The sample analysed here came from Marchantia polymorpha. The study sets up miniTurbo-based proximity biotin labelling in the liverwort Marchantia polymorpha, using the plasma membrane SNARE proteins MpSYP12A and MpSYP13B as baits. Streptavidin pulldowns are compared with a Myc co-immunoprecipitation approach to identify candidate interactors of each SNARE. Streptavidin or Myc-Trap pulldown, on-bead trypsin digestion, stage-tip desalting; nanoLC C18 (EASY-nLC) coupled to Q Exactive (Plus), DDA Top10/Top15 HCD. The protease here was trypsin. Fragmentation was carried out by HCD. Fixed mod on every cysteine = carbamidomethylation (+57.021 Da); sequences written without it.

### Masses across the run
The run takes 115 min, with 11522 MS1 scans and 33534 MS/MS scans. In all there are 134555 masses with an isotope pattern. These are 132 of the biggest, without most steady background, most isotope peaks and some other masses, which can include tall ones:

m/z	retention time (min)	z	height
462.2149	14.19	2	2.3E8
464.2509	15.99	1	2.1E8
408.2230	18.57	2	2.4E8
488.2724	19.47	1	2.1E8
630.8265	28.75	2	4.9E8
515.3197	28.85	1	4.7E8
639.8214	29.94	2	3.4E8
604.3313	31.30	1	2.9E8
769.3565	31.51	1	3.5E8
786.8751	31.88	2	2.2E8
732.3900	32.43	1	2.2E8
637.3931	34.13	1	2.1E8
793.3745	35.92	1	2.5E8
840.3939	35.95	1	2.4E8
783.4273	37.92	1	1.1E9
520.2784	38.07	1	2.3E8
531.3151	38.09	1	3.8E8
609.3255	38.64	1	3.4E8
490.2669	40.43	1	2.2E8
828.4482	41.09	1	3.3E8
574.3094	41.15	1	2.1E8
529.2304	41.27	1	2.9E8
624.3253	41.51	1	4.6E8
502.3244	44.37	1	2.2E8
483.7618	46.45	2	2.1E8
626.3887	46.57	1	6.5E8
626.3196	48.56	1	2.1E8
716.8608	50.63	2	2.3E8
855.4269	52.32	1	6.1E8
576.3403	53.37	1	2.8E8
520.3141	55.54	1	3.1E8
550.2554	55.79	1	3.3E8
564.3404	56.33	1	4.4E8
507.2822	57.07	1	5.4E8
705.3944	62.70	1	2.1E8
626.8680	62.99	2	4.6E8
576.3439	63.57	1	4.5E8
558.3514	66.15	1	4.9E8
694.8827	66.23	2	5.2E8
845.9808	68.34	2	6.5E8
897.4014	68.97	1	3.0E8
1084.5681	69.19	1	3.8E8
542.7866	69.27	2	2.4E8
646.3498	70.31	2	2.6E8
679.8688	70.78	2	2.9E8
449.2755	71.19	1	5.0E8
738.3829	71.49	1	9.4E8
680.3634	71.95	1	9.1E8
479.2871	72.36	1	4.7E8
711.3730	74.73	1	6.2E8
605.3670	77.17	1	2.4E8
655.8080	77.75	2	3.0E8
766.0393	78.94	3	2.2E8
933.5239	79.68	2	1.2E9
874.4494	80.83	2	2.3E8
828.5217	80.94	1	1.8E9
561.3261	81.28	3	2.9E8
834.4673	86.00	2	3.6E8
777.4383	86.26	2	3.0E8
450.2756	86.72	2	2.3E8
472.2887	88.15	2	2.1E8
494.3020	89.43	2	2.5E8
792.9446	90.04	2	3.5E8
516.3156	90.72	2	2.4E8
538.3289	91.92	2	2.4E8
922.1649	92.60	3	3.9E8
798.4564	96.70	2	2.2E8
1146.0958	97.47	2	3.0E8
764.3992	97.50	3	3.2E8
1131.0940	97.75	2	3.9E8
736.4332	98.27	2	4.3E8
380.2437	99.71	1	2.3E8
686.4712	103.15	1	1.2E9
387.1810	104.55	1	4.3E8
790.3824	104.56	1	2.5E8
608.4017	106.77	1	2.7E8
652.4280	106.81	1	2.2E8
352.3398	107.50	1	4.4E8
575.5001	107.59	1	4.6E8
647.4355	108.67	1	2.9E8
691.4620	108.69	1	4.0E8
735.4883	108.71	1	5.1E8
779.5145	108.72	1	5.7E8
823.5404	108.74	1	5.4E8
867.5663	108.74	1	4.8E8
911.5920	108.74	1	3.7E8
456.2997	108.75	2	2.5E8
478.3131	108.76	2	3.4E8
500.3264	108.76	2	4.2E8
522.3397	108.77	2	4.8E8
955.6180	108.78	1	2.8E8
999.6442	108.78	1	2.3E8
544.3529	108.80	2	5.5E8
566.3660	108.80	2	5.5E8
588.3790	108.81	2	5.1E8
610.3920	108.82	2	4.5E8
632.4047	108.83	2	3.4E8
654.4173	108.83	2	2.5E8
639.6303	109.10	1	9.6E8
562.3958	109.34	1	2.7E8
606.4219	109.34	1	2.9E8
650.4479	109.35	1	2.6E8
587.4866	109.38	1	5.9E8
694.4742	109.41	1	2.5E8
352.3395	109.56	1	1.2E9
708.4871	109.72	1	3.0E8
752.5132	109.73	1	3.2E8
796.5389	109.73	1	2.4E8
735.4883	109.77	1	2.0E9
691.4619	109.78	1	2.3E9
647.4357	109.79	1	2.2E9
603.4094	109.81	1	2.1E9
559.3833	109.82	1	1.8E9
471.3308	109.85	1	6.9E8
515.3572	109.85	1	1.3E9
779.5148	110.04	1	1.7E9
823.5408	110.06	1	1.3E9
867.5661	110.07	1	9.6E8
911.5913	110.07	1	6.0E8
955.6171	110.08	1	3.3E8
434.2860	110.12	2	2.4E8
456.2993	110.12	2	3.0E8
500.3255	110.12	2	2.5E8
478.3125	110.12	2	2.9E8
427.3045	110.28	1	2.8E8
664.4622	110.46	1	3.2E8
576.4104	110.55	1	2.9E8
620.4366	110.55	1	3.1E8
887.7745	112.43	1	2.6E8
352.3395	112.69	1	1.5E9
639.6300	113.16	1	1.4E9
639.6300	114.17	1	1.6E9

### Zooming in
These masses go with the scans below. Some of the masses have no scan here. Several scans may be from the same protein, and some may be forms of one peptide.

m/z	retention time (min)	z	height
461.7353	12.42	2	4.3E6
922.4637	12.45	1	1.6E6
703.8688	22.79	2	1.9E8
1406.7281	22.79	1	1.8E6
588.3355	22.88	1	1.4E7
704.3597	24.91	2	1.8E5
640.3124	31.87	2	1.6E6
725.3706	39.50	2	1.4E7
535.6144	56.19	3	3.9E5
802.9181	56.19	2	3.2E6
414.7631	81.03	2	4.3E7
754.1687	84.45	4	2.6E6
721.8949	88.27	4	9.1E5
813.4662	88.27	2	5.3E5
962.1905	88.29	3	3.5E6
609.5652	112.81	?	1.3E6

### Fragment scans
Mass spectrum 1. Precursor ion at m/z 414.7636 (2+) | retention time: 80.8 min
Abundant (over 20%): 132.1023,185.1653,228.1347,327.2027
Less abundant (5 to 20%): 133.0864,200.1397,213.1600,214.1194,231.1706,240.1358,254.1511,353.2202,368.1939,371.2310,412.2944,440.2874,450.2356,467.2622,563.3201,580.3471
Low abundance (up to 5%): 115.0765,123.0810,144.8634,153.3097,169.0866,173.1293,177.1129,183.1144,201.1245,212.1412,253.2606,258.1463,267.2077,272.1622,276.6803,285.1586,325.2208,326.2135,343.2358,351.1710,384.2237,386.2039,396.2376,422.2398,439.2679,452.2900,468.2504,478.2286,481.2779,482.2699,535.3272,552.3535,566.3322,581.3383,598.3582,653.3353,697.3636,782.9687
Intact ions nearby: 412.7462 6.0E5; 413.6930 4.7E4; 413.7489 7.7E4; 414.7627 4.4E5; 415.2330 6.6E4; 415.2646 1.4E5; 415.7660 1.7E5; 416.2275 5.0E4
Labelled peaks: {"132.1023": "y1 +L", "231.1706": "y2 +V", "213.1600": "b2 +IV", "327.2027": "b3 +N", "440.2874": "b4 +I", "598.3582": "b6 +GT", "371.2310": "y4-H2O", "580.3471": "b6-H2O", "185.1653": "a2", "412.2944": "a4", "173.1293": "int TV-CO", "183.1144": "int TV-H2O", "200.1397": "int NI-CO", "201.1245": "int TV", "214.1194": "int VN", "228.1347": "int NI", "240.1358": "int GTV-H2O", "254.1511": "int IGT-H2O", "258.1463": "int GTV", "272.1622": "int IGT", "285.1586": "int NIG", "384.2237": "int VNIG", "386.2039": "int NIGT"}
Interpretation: IVNIGTVL
How sure: fairly confident, 95%

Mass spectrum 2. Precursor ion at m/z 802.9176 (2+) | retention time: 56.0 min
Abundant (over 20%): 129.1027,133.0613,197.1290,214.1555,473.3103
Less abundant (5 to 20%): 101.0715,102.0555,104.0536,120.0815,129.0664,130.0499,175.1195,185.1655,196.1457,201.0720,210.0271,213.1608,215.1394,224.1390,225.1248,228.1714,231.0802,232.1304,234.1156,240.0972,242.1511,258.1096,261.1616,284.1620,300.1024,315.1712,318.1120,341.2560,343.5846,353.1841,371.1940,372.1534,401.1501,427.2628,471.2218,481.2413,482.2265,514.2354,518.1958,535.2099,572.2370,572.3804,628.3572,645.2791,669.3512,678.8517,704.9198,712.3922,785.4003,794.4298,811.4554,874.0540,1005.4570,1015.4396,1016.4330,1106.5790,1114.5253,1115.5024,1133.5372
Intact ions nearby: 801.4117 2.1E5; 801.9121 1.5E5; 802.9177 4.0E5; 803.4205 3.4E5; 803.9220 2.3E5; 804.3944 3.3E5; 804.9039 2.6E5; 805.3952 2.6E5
Labelled peaks: {"133.0613": "y1 +N", "232.1304": "y2 +V", "473.3103": "y4 +KI", "572.3804": "y5 +V", "1106.5790": "y9", "242.1511": "b2 +QI", "371.1940": "b3 +E", "224.1390": "b2-H2O", "225.1248": "b2-NH3", "353.1841": "b3-H2O", "481.2413": "b4-H2O", "482.2265": "b4-NH3", "1016.4330": "b8-NH3", "1114.5253": "b9-H2O", "1115.5024": "b9-NH3", "678.8517": "b11-NH3²⁺", "101.0715": "a1", "214.1555": "a2", "341.2560": "int VKI", "372.1534": "int NQE", "471.2218": "int NQEV", "102.0555": "immonium E"}
Interpretation: QIEQYNQEVKIVN
How sure: confident, 99%

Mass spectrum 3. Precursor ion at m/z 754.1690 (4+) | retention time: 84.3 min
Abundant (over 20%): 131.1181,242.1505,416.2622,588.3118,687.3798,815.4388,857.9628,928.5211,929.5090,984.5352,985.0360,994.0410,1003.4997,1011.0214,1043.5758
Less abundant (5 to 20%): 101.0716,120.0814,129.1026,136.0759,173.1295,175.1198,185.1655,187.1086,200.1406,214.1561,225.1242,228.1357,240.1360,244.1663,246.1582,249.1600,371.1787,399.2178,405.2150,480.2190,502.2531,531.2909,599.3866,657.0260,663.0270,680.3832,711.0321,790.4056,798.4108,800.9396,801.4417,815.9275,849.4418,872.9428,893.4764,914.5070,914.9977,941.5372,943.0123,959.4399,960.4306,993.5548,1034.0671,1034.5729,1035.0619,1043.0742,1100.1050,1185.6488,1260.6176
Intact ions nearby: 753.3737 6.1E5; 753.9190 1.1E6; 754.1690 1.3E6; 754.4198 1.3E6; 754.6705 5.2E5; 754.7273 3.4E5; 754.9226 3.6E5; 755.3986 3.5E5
Labelled peaks: {"175.1198": "y1 +R", "246.1582": "y2 +A", "416.2622": "y4 +GI", "531.2909": "y5 +D", "588.3118": "y6 +G", "687.3798": "y7 +V", "815.4388": "y8 +Q", "928.5211": "y9 +L", "1185.6488": "y12 +GTV", "790.4056": "b6", "1260.6176": "b10", "800.9396": "b13²⁺ +KIV", "857.9628": "b14²⁺ +N", "914.5070": "b15²⁺ +I", "943.0123": "b16²⁺ +G", "1043.0742": "b18²⁺ +TV", "798.4108": "y8-NH3", "399.2178": "y8-H2O²⁺", "240.1360": "b2-NH3", "849.4418": "b14-NH3²⁺", "984.5352": "b17-H2O²⁺", "985.0360": "b17-NH3²⁺", "1034.0671": "b18-H2O²⁺", "1034.5729": "b18-NH3²⁺", "200.1406": "int NI-CO", "214.1561": "int QI-CO", "228.1357": "int NI", "242.1505": "int QI", "101.0716": "immonium Q", "136.0759": "immonium Y", "801.4417": "b13²⁺+i", "1043.5758": "b18²⁺+i"}
Interpretation: KQIEQYNQEVKIVNIGTVLQVGDGIAR isolated at M+1
How sure: confident, 99%

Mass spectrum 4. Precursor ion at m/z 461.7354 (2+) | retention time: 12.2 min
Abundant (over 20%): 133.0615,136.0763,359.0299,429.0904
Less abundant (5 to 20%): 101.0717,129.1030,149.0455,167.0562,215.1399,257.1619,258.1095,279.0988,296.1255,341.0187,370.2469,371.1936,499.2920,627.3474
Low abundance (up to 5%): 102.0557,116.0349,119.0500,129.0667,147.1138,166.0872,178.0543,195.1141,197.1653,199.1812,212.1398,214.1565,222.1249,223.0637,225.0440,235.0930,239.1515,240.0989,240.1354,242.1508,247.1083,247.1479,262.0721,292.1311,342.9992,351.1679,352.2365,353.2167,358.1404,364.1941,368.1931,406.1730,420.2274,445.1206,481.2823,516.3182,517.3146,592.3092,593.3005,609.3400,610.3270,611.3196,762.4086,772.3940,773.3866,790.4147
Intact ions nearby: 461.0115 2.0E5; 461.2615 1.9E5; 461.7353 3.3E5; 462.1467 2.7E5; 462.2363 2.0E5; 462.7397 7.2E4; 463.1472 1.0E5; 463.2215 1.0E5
Labelled peaks: {"133.0615": "y1 +N", "296.1255": "y2 +Y", "257.1619": "b2 +KQ", "370.2469": "b3 +I", "499.2920": "b4 +E", "627.3474": "b5 +Q", "790.4147": "b6 +Y", "116.0349": "y1-NH3", "279.0988": "y2-NH3", "406.1730": "y3-H2O", "239.1515": "b2-H2O", "240.1354": "b2-NH3", "352.2365": "b3-H2O", "353.2167": "b3-NH3", "481.2823": "b4-H2O", "609.3400": "b5-H2O", "610.3270": "b5-NH3", "773.3866": "b6-NH3", "214.1565": "int QI-CO", "240.0989": "int EQ-H2O", "242.1508": "int QI", "258.1095": "int EQ", "292.1311": "int QY", "371.1936": "int QIE", "101.0717": "immonium Q", "102.0557": "immonium E", "136.0763": "immonium Y"}
Interpretation: KQIEQYN
How sure: confident, 98%

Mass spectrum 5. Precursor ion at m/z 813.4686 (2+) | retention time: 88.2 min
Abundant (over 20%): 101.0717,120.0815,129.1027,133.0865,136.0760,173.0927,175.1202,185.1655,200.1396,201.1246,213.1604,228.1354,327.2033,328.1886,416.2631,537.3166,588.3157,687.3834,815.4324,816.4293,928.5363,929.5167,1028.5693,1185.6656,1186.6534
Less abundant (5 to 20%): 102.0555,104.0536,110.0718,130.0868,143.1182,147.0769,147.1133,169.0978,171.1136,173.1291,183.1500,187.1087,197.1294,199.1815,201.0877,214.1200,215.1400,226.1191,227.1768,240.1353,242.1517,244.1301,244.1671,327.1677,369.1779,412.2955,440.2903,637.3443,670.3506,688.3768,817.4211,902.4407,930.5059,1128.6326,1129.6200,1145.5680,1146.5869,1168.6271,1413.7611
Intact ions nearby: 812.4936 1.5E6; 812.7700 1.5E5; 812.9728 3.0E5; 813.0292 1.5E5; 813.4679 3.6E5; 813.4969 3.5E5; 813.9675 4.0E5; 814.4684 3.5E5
Relative to scan 1, this peptide measures about 797.41 Da heavier. Shared peaks include scan 1's b2, b3 and b4. Moved by the same mass: that scan's y1 to 929.5167 (y9 here), y2 to 1028.5693 (y10 here).
Labelled peaks: {"175.1202": "y1 +R", "416.2631": "y4 +GIA", "588.3157": "y6 +GD", "687.3834": "y7 +V", "816.4293": "y8 +Q[Deamidated]", "929.5167": "y9 +L", "1028.5693": "y10 +V", "1129.6200": "y11 +T", "1186.6534": "y12 +G", "1413.7611": "y14 +NI", "213.1604": "b2 +IV", "327.2033": "b3 +N", "440.2903": "b4 +I", "670.3506": "y7-NH3", "1168.6271": "y12-H2O", "185.1655": "a2", "412.2955": "a4", "242.1517": "int GIA"}
Interpretation: IVNIGTVLQ[Deamidated]VGDGIAR
How sure: confident, 98%

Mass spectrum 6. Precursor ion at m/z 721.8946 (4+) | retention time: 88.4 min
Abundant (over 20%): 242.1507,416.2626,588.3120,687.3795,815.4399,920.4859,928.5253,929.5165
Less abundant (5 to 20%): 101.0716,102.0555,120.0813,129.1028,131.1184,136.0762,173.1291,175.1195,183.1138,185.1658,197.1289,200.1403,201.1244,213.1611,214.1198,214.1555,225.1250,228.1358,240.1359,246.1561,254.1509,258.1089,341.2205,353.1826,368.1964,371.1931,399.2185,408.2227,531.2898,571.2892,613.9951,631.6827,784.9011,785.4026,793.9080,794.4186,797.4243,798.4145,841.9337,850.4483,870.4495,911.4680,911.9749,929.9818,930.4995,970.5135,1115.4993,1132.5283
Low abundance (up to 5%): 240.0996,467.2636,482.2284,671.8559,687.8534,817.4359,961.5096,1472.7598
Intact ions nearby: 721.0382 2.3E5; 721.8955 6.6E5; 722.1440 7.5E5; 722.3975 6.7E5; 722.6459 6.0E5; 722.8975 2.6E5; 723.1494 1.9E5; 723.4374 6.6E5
Relative to scan 5, this peptide measures about 1258.63 Da heavier. The peaks in common include that scan's y1, y4, y6 and y7.
Labelled peaks: {"175.1195": "y1 +R", "246.1561": "y2 +A", "416.2626": "y4 +GI", "531.2898": "y5 +D", "588.3120": "y6 +G", "687.3795": "y7 +V", "815.4399": "y8 +Q", "408.2227": "y8²⁺", "928.5253": "y9 +L", "242.1507": "b2 +QI", "371.1931": "b3 +E", "1132.5283": "b9", "793.9080": "b13²⁺", "850.4483": "b14²⁺ +I", "571.2892": "y6-NH3", "797.4243": "y8-H2O", "798.4145": "y8-NH3", "399.2185": "y8-H2O²⁺", "225.1250": "b2-NH3", "353.1826": "b3-H2O", "482.2284": "b4-NH3", "1115.4993": "b9-NH3", "784.9011": "b13-H2O²⁺", "785.4026": "b13-NH3²⁺", "841.9337": "b14-NH3²⁺", "870.4495": "b15-NH3²⁺", "920.4859": "b16-H2O²⁺", "970.5135": "b17-NH3²⁺", "101.0716": "a1", "214.1555": "a2", "173.1291": "int TV-CO", "183.1138": "int TV-H2O", "185.1658": "int IV-CO", "200.1403": "int NI-CO", "201.1244": "int TV", "213.1611": "int IV", "214.1198": "int VN", "228.1358": "int NI", "240.0996": "int EQ-H2O", "258.1089": "int EQ", "341.2205": "int VLQ", "102.0555": "immonium E", "136.0762": "immonium Y"}
Interpretation: QIEQYNQEVKIVNIGTVLQVGDGIAR
How sure: confident, 99%

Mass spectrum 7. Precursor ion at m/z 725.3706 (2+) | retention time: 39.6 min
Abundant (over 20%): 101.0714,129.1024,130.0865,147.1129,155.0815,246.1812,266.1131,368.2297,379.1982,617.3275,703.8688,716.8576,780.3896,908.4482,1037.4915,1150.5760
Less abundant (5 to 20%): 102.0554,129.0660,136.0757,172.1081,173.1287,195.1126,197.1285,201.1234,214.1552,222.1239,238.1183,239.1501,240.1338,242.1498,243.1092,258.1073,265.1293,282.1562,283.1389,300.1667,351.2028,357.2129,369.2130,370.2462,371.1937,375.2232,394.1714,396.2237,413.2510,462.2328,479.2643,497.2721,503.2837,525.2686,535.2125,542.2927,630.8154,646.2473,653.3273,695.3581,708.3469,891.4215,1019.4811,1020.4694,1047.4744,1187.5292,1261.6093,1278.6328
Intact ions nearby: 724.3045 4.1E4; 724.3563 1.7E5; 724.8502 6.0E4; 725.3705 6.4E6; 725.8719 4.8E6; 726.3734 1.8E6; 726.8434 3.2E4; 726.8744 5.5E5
Labelled peaks: {"147.1129": "y1 +K", "246.1812": "y2 +V", "375.2232": "y3 +E", "503.2837": "y4 +Q", "617.3275": "y5 +N", "780.3896": "y6 +Y", "908.4482": "y7 +Q", "1037.4915": "y8 +E", "1150.5760": "y9 +I", "1278.6328": "y10 +Q", "172.1081": "b1 +[Carbamyl]-K", "300.1667": "b2 +Q", "413.2510": "b3 +I", "542.2927": "b4 +E", "129.1024": "y1-H2O", "130.0865": "y1-NH3", "357.2129": "y3-H2O", "891.4215": "y7-NH3", "1019.4811": "y8-H2O", "1020.4694": "y8-NH3", "1261.6093": "y10-NH3", "630.8154": "y10-H2O²⁺", "282.1562": "b2-H2O", "283.1389": "b2-NH3", "396.2237": "b3-NH3", "525.2686": "b4-NH3", "653.3273": "b5-NH3", "1187.5292": "b9-NH3", "716.8576": "precursor-NH3²⁺", "214.1552": "int QI-CO", "242.1498": "int QI", "243.1092": "int NQ", "258.1073": "int EQ", "371.1937": "int QIE", "535.2125": "int EQYN", "101.0714": "immonium Q", "102.0554": "immonium E", "136.0757": "immonium Y"}
Interpretation: [Carbamyl]-KQIEQYNQEVK
How sure: fairly confident, 90%

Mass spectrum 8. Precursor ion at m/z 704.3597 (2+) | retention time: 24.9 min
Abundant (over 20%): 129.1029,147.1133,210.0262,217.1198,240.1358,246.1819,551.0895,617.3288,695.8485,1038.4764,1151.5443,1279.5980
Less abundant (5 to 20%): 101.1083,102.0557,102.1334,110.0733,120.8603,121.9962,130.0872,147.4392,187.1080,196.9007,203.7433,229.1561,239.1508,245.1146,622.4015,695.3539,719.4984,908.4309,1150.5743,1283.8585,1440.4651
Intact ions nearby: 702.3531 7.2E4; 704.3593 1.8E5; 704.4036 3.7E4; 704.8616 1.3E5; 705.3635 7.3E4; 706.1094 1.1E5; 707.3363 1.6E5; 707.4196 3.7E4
Compared with scan 7, this peptide measures about 42.02 Da lighter. Shared peaks include that scan's y1, y2 and y5.
Labelled peaks: {"147.1133": "y1 +K", "246.1819": "y2 +V", "617.3288": "y5 +NQE", "1038.4764": "y8 +EQ[Deamidated]Y", "129.1029": "y1-H2O", "130.0872": "y1-NH3", "229.1561": "y2-NH3", "239.1508": "b2-H2O", "240.1358": "b2-NH3", "101.1083": "a1", "695.3539": "precursor-H2O²⁺", "695.8485": "precursor-NH3²⁺", "102.0557": "immonium E"}
Interpretation: KQIEQ[Deamidated]YNQEVK
How sure: leaning, 80%
Could also be: KQIEQYN[Deamidated]QEVK - doubtful, 5%; KQIEQYNQ[Deamidated]EVK - doubtful, 5%
The fragments leave the site open.

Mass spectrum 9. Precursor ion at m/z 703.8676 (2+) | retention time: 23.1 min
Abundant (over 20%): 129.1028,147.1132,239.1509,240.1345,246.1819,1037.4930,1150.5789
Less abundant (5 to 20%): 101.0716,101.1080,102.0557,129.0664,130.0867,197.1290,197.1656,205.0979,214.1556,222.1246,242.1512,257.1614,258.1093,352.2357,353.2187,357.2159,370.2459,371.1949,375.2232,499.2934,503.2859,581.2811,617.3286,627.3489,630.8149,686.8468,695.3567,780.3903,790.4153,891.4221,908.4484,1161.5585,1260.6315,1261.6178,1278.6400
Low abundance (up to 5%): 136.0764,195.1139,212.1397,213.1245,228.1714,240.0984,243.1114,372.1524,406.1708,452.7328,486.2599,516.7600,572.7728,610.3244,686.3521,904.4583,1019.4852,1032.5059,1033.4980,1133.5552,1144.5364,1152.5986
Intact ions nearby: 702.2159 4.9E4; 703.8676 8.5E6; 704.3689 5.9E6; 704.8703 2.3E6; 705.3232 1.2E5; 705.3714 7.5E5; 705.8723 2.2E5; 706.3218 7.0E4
Relative to scan 7, the neutral mass is about 43.01 Da lighter. Recurring here: scan 7's y3, y4, y5, y6, y7, y8, y9 and y10. Moved by the same mass: that scan's b2 to 257.1614, b3 to 370.2459, b4 to 499.2934.
Labelled peaks: {"147.1132": "y1 +K", "246.1819": "y2 +V", "375.2232": "y3 +E", "503.2859": "y4 +Q", "617.3286": "y5 +N", "780.3903": "y6 +Y", "908.4484": "y7 +Q", "1037.4930": "y8 +E", "1150.5789": "y9 +I", "1278.6400": "y10 +Q", "257.1614": "b2 +KQ", "370.2459": "b3 +I", "499.2934": "b4 +E", "627.3489": "b5 +Q", "790.4153": "b6 +Y", "904.4583": "b7 +N", "452.7328": "b7²⁺", "1032.5059": "b8 +Q", "516.7600": "b8²⁺", "1161.5585": "b9 +E", "581.2811": "b9²⁺", "1260.6315": "b10 +V", "630.8149": "b10²⁺", "129.1028": "y1-H2O", "130.0867": "y1-NH3", "228.1714": "y2-H2O", "357.2159": "y3-H2O", "486.2599": "y4-NH3", "891.4221": "y7-NH3", "1019.4852": "y8-H2O", "1133.5552": "y9-NH3", "1261.6178": "y10-NH3", "239.1509": "b2-H2O", "240.1345": "b2-NH3", "352.2357": "b3-H2O", "353.2187": "b3-NH3", "610.3244": "b5-NH3", "1144.5364": "b9-NH3", "572.7728": "b9-NH3²⁺", "101.1080": "a1", "695.3567": "precursor-NH3²⁺", "214.1556": "int QI-CO", "240.0984": "int EQ-H2O", "242.1512": "int QI", "243.1114": "int NQ", "258.1093": "int EQ", "371.1949": "int QIE", "372.1524": "int NQE", "406.1708": "int QYN", "101.0716": "immonium Q", "102.0557": "immonium E", "136.0764": "immonium Y"}
Interpretation: KQIEQYNQEVK
How sure: confident, 99%

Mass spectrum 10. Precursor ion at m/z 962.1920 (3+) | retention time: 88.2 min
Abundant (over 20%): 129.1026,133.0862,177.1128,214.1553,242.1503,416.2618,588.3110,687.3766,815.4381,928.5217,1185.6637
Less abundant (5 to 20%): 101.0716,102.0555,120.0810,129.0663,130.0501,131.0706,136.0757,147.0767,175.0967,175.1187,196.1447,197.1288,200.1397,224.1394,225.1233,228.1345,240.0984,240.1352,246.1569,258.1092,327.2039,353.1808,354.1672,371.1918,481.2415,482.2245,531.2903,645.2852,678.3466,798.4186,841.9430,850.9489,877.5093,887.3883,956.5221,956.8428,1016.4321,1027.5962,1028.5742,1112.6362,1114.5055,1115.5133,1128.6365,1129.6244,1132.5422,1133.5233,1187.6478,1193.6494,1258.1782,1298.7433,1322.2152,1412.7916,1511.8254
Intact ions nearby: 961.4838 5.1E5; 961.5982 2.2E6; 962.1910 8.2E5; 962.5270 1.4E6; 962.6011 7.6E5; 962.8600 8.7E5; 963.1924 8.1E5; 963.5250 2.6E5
The same neutral mass as scan 6, at another charge and at about the same time. Shared peaks include scan 6's y1, y2, y4, y5, y6, y7, y8 and y9.
Labelled peaks: {"175.1187": "y1 +R", "246.1569": "y2 +A", "416.2618": "y4 +GI", "531.2903": "y5 +D", "588.3110": "y6 +G", "687.3766": "y7 +V", "815.4381": "y8 +Q", "928.5217": "y9 +L", "1027.5962": "y10 +V", "1128.6365": "y11 +T", "1185.6637": "y12 +G", "1298.7433": "y13 +I", "1412.7916": "y14 +N", "1193.6494": "y22²⁺", "1322.2152": "y24²⁺ +EQ", "242.1503": "b2 +QI", "371.1918": "b3 +E", "1132.5422": "b9", "798.4186": "y8-NH3", "224.1394": "b2-H2O", "225.1233": "b2-NH3", "353.1808": "b3-H2O", "354.1672": "b3-NH3", "481.2415": "b4-H2O", "482.2245": "b4-NH3", "645.2852": "b5-NH3", "887.3883": "b7-NH3", "1016.4321": "b8-NH3", "1114.5055": "b9-H2O", "1115.5133": "b9-NH3", "678.3466": "b11-H2O²⁺", "841.9430": "b14-NH3²⁺", "101.0716": "a1", "214.1553": "a2", "956.5221": "precursor-NH3³⁺", "200.1397": "int NI-CO", "228.1345": "int NI", "240.0984": "int EQ-H2O", "258.1092": "int EQ", "327.2039": "int IVN", "102.0555": "immonium E", "136.0757": "immonium Y"}
Interpretation: QIEQYNQEVKIVNIGTVLQVGDGIAR
How sure: confident, 99%

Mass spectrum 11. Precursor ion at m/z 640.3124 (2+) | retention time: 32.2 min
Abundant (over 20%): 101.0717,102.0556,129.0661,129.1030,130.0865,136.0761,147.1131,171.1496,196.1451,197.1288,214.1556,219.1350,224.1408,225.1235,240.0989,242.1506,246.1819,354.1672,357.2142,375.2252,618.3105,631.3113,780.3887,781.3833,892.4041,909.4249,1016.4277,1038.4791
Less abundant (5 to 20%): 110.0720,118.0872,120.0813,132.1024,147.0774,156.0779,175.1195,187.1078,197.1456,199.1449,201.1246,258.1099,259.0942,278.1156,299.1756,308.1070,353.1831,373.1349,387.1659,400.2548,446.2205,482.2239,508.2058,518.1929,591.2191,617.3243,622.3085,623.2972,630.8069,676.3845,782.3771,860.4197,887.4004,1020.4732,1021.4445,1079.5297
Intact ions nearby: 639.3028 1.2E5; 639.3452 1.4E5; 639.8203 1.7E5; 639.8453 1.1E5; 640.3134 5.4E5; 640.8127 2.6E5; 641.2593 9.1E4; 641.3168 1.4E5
Labelled peaks: {"147.1131": "y1 +K", "246.1819": "y2 +V", "375.2252": "y3 +E", "618.3105": "y5 +N[Deamidated]Q", "1038.4791": "y8 +EQY", "242.1506": "b2 +QI", "129.1030": "y1-H2O", "130.0865": "y1-NH3", "357.2142": "y3-H2O", "892.4041": "y7-NH3", "1020.4732": "y8-H2O", "1021.4445": "y8-NH3", "224.1408": "b2-H2O", "225.1235": "b2-NH3", "353.1831": "b3-H2O", "354.1672": "b3-NH3", "482.2239": "b4-NH3", "887.4004": "b7-H2O", "1016.4277": "b8-H2O", "101.0717": "a1", "214.1556": "a2", "631.3113": "precursor-H2O²⁺", "240.0989": "int EQ-H2O", "258.1099": "int EQ", "373.1349": "int N[Deamidated]QE", "102.0556": "immonium E", "136.0761": "immonium Y"}
Interpretation: QIEQYN[Deamidated]QEVK
How sure: tentative, 50%
Could also be: QIEQYNQ[Deamidated]EVK - tentative, 45%
The fragments leave the site open.

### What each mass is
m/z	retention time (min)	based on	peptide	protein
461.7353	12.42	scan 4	KQIEQYN	atpA
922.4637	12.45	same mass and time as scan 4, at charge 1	KQIEQYN	atpA
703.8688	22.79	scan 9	KQIEQYNQEVK	atpA
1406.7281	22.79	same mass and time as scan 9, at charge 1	KQIEQYNQEVK	atpA
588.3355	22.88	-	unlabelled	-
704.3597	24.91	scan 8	KQIEQ[Deamidated]YNQEVK (site uncertain)	atpA
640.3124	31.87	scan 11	QIEQYN[Deamidated]QEVK (site uncertain)	atpA
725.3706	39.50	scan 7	[Carbamyl]-KQIEQYNQEVK	atpA
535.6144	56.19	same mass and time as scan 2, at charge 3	QIEQYNQEVKIVN	atpA
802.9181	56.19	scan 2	QIEQYNQEVKIVN	atpA
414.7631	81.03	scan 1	IVNIGTVL	atpA
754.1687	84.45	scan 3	KQIEQYNQEVKIVNIGTVLQVGDGIAR isolated at M+1	atpA
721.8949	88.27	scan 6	QIEQYNQEVKIVNIGTVLQVGDGIAR	atpA
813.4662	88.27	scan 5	IVNIGTVLQ[Deamidated]VGDGIAR	atpA
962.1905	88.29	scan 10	QIEQYNQEVKIVNIGTVLQVGDGIAR	atpA
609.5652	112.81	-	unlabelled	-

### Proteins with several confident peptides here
- Scans 1, 2, 3, 4, 5, 6, 7, 8, 9, 10 and 11: 8 peptides of ATP synthase subunit alpha, chloroplastic (atpA, P06283). These scans cover residues 15-41 of its 507 residues.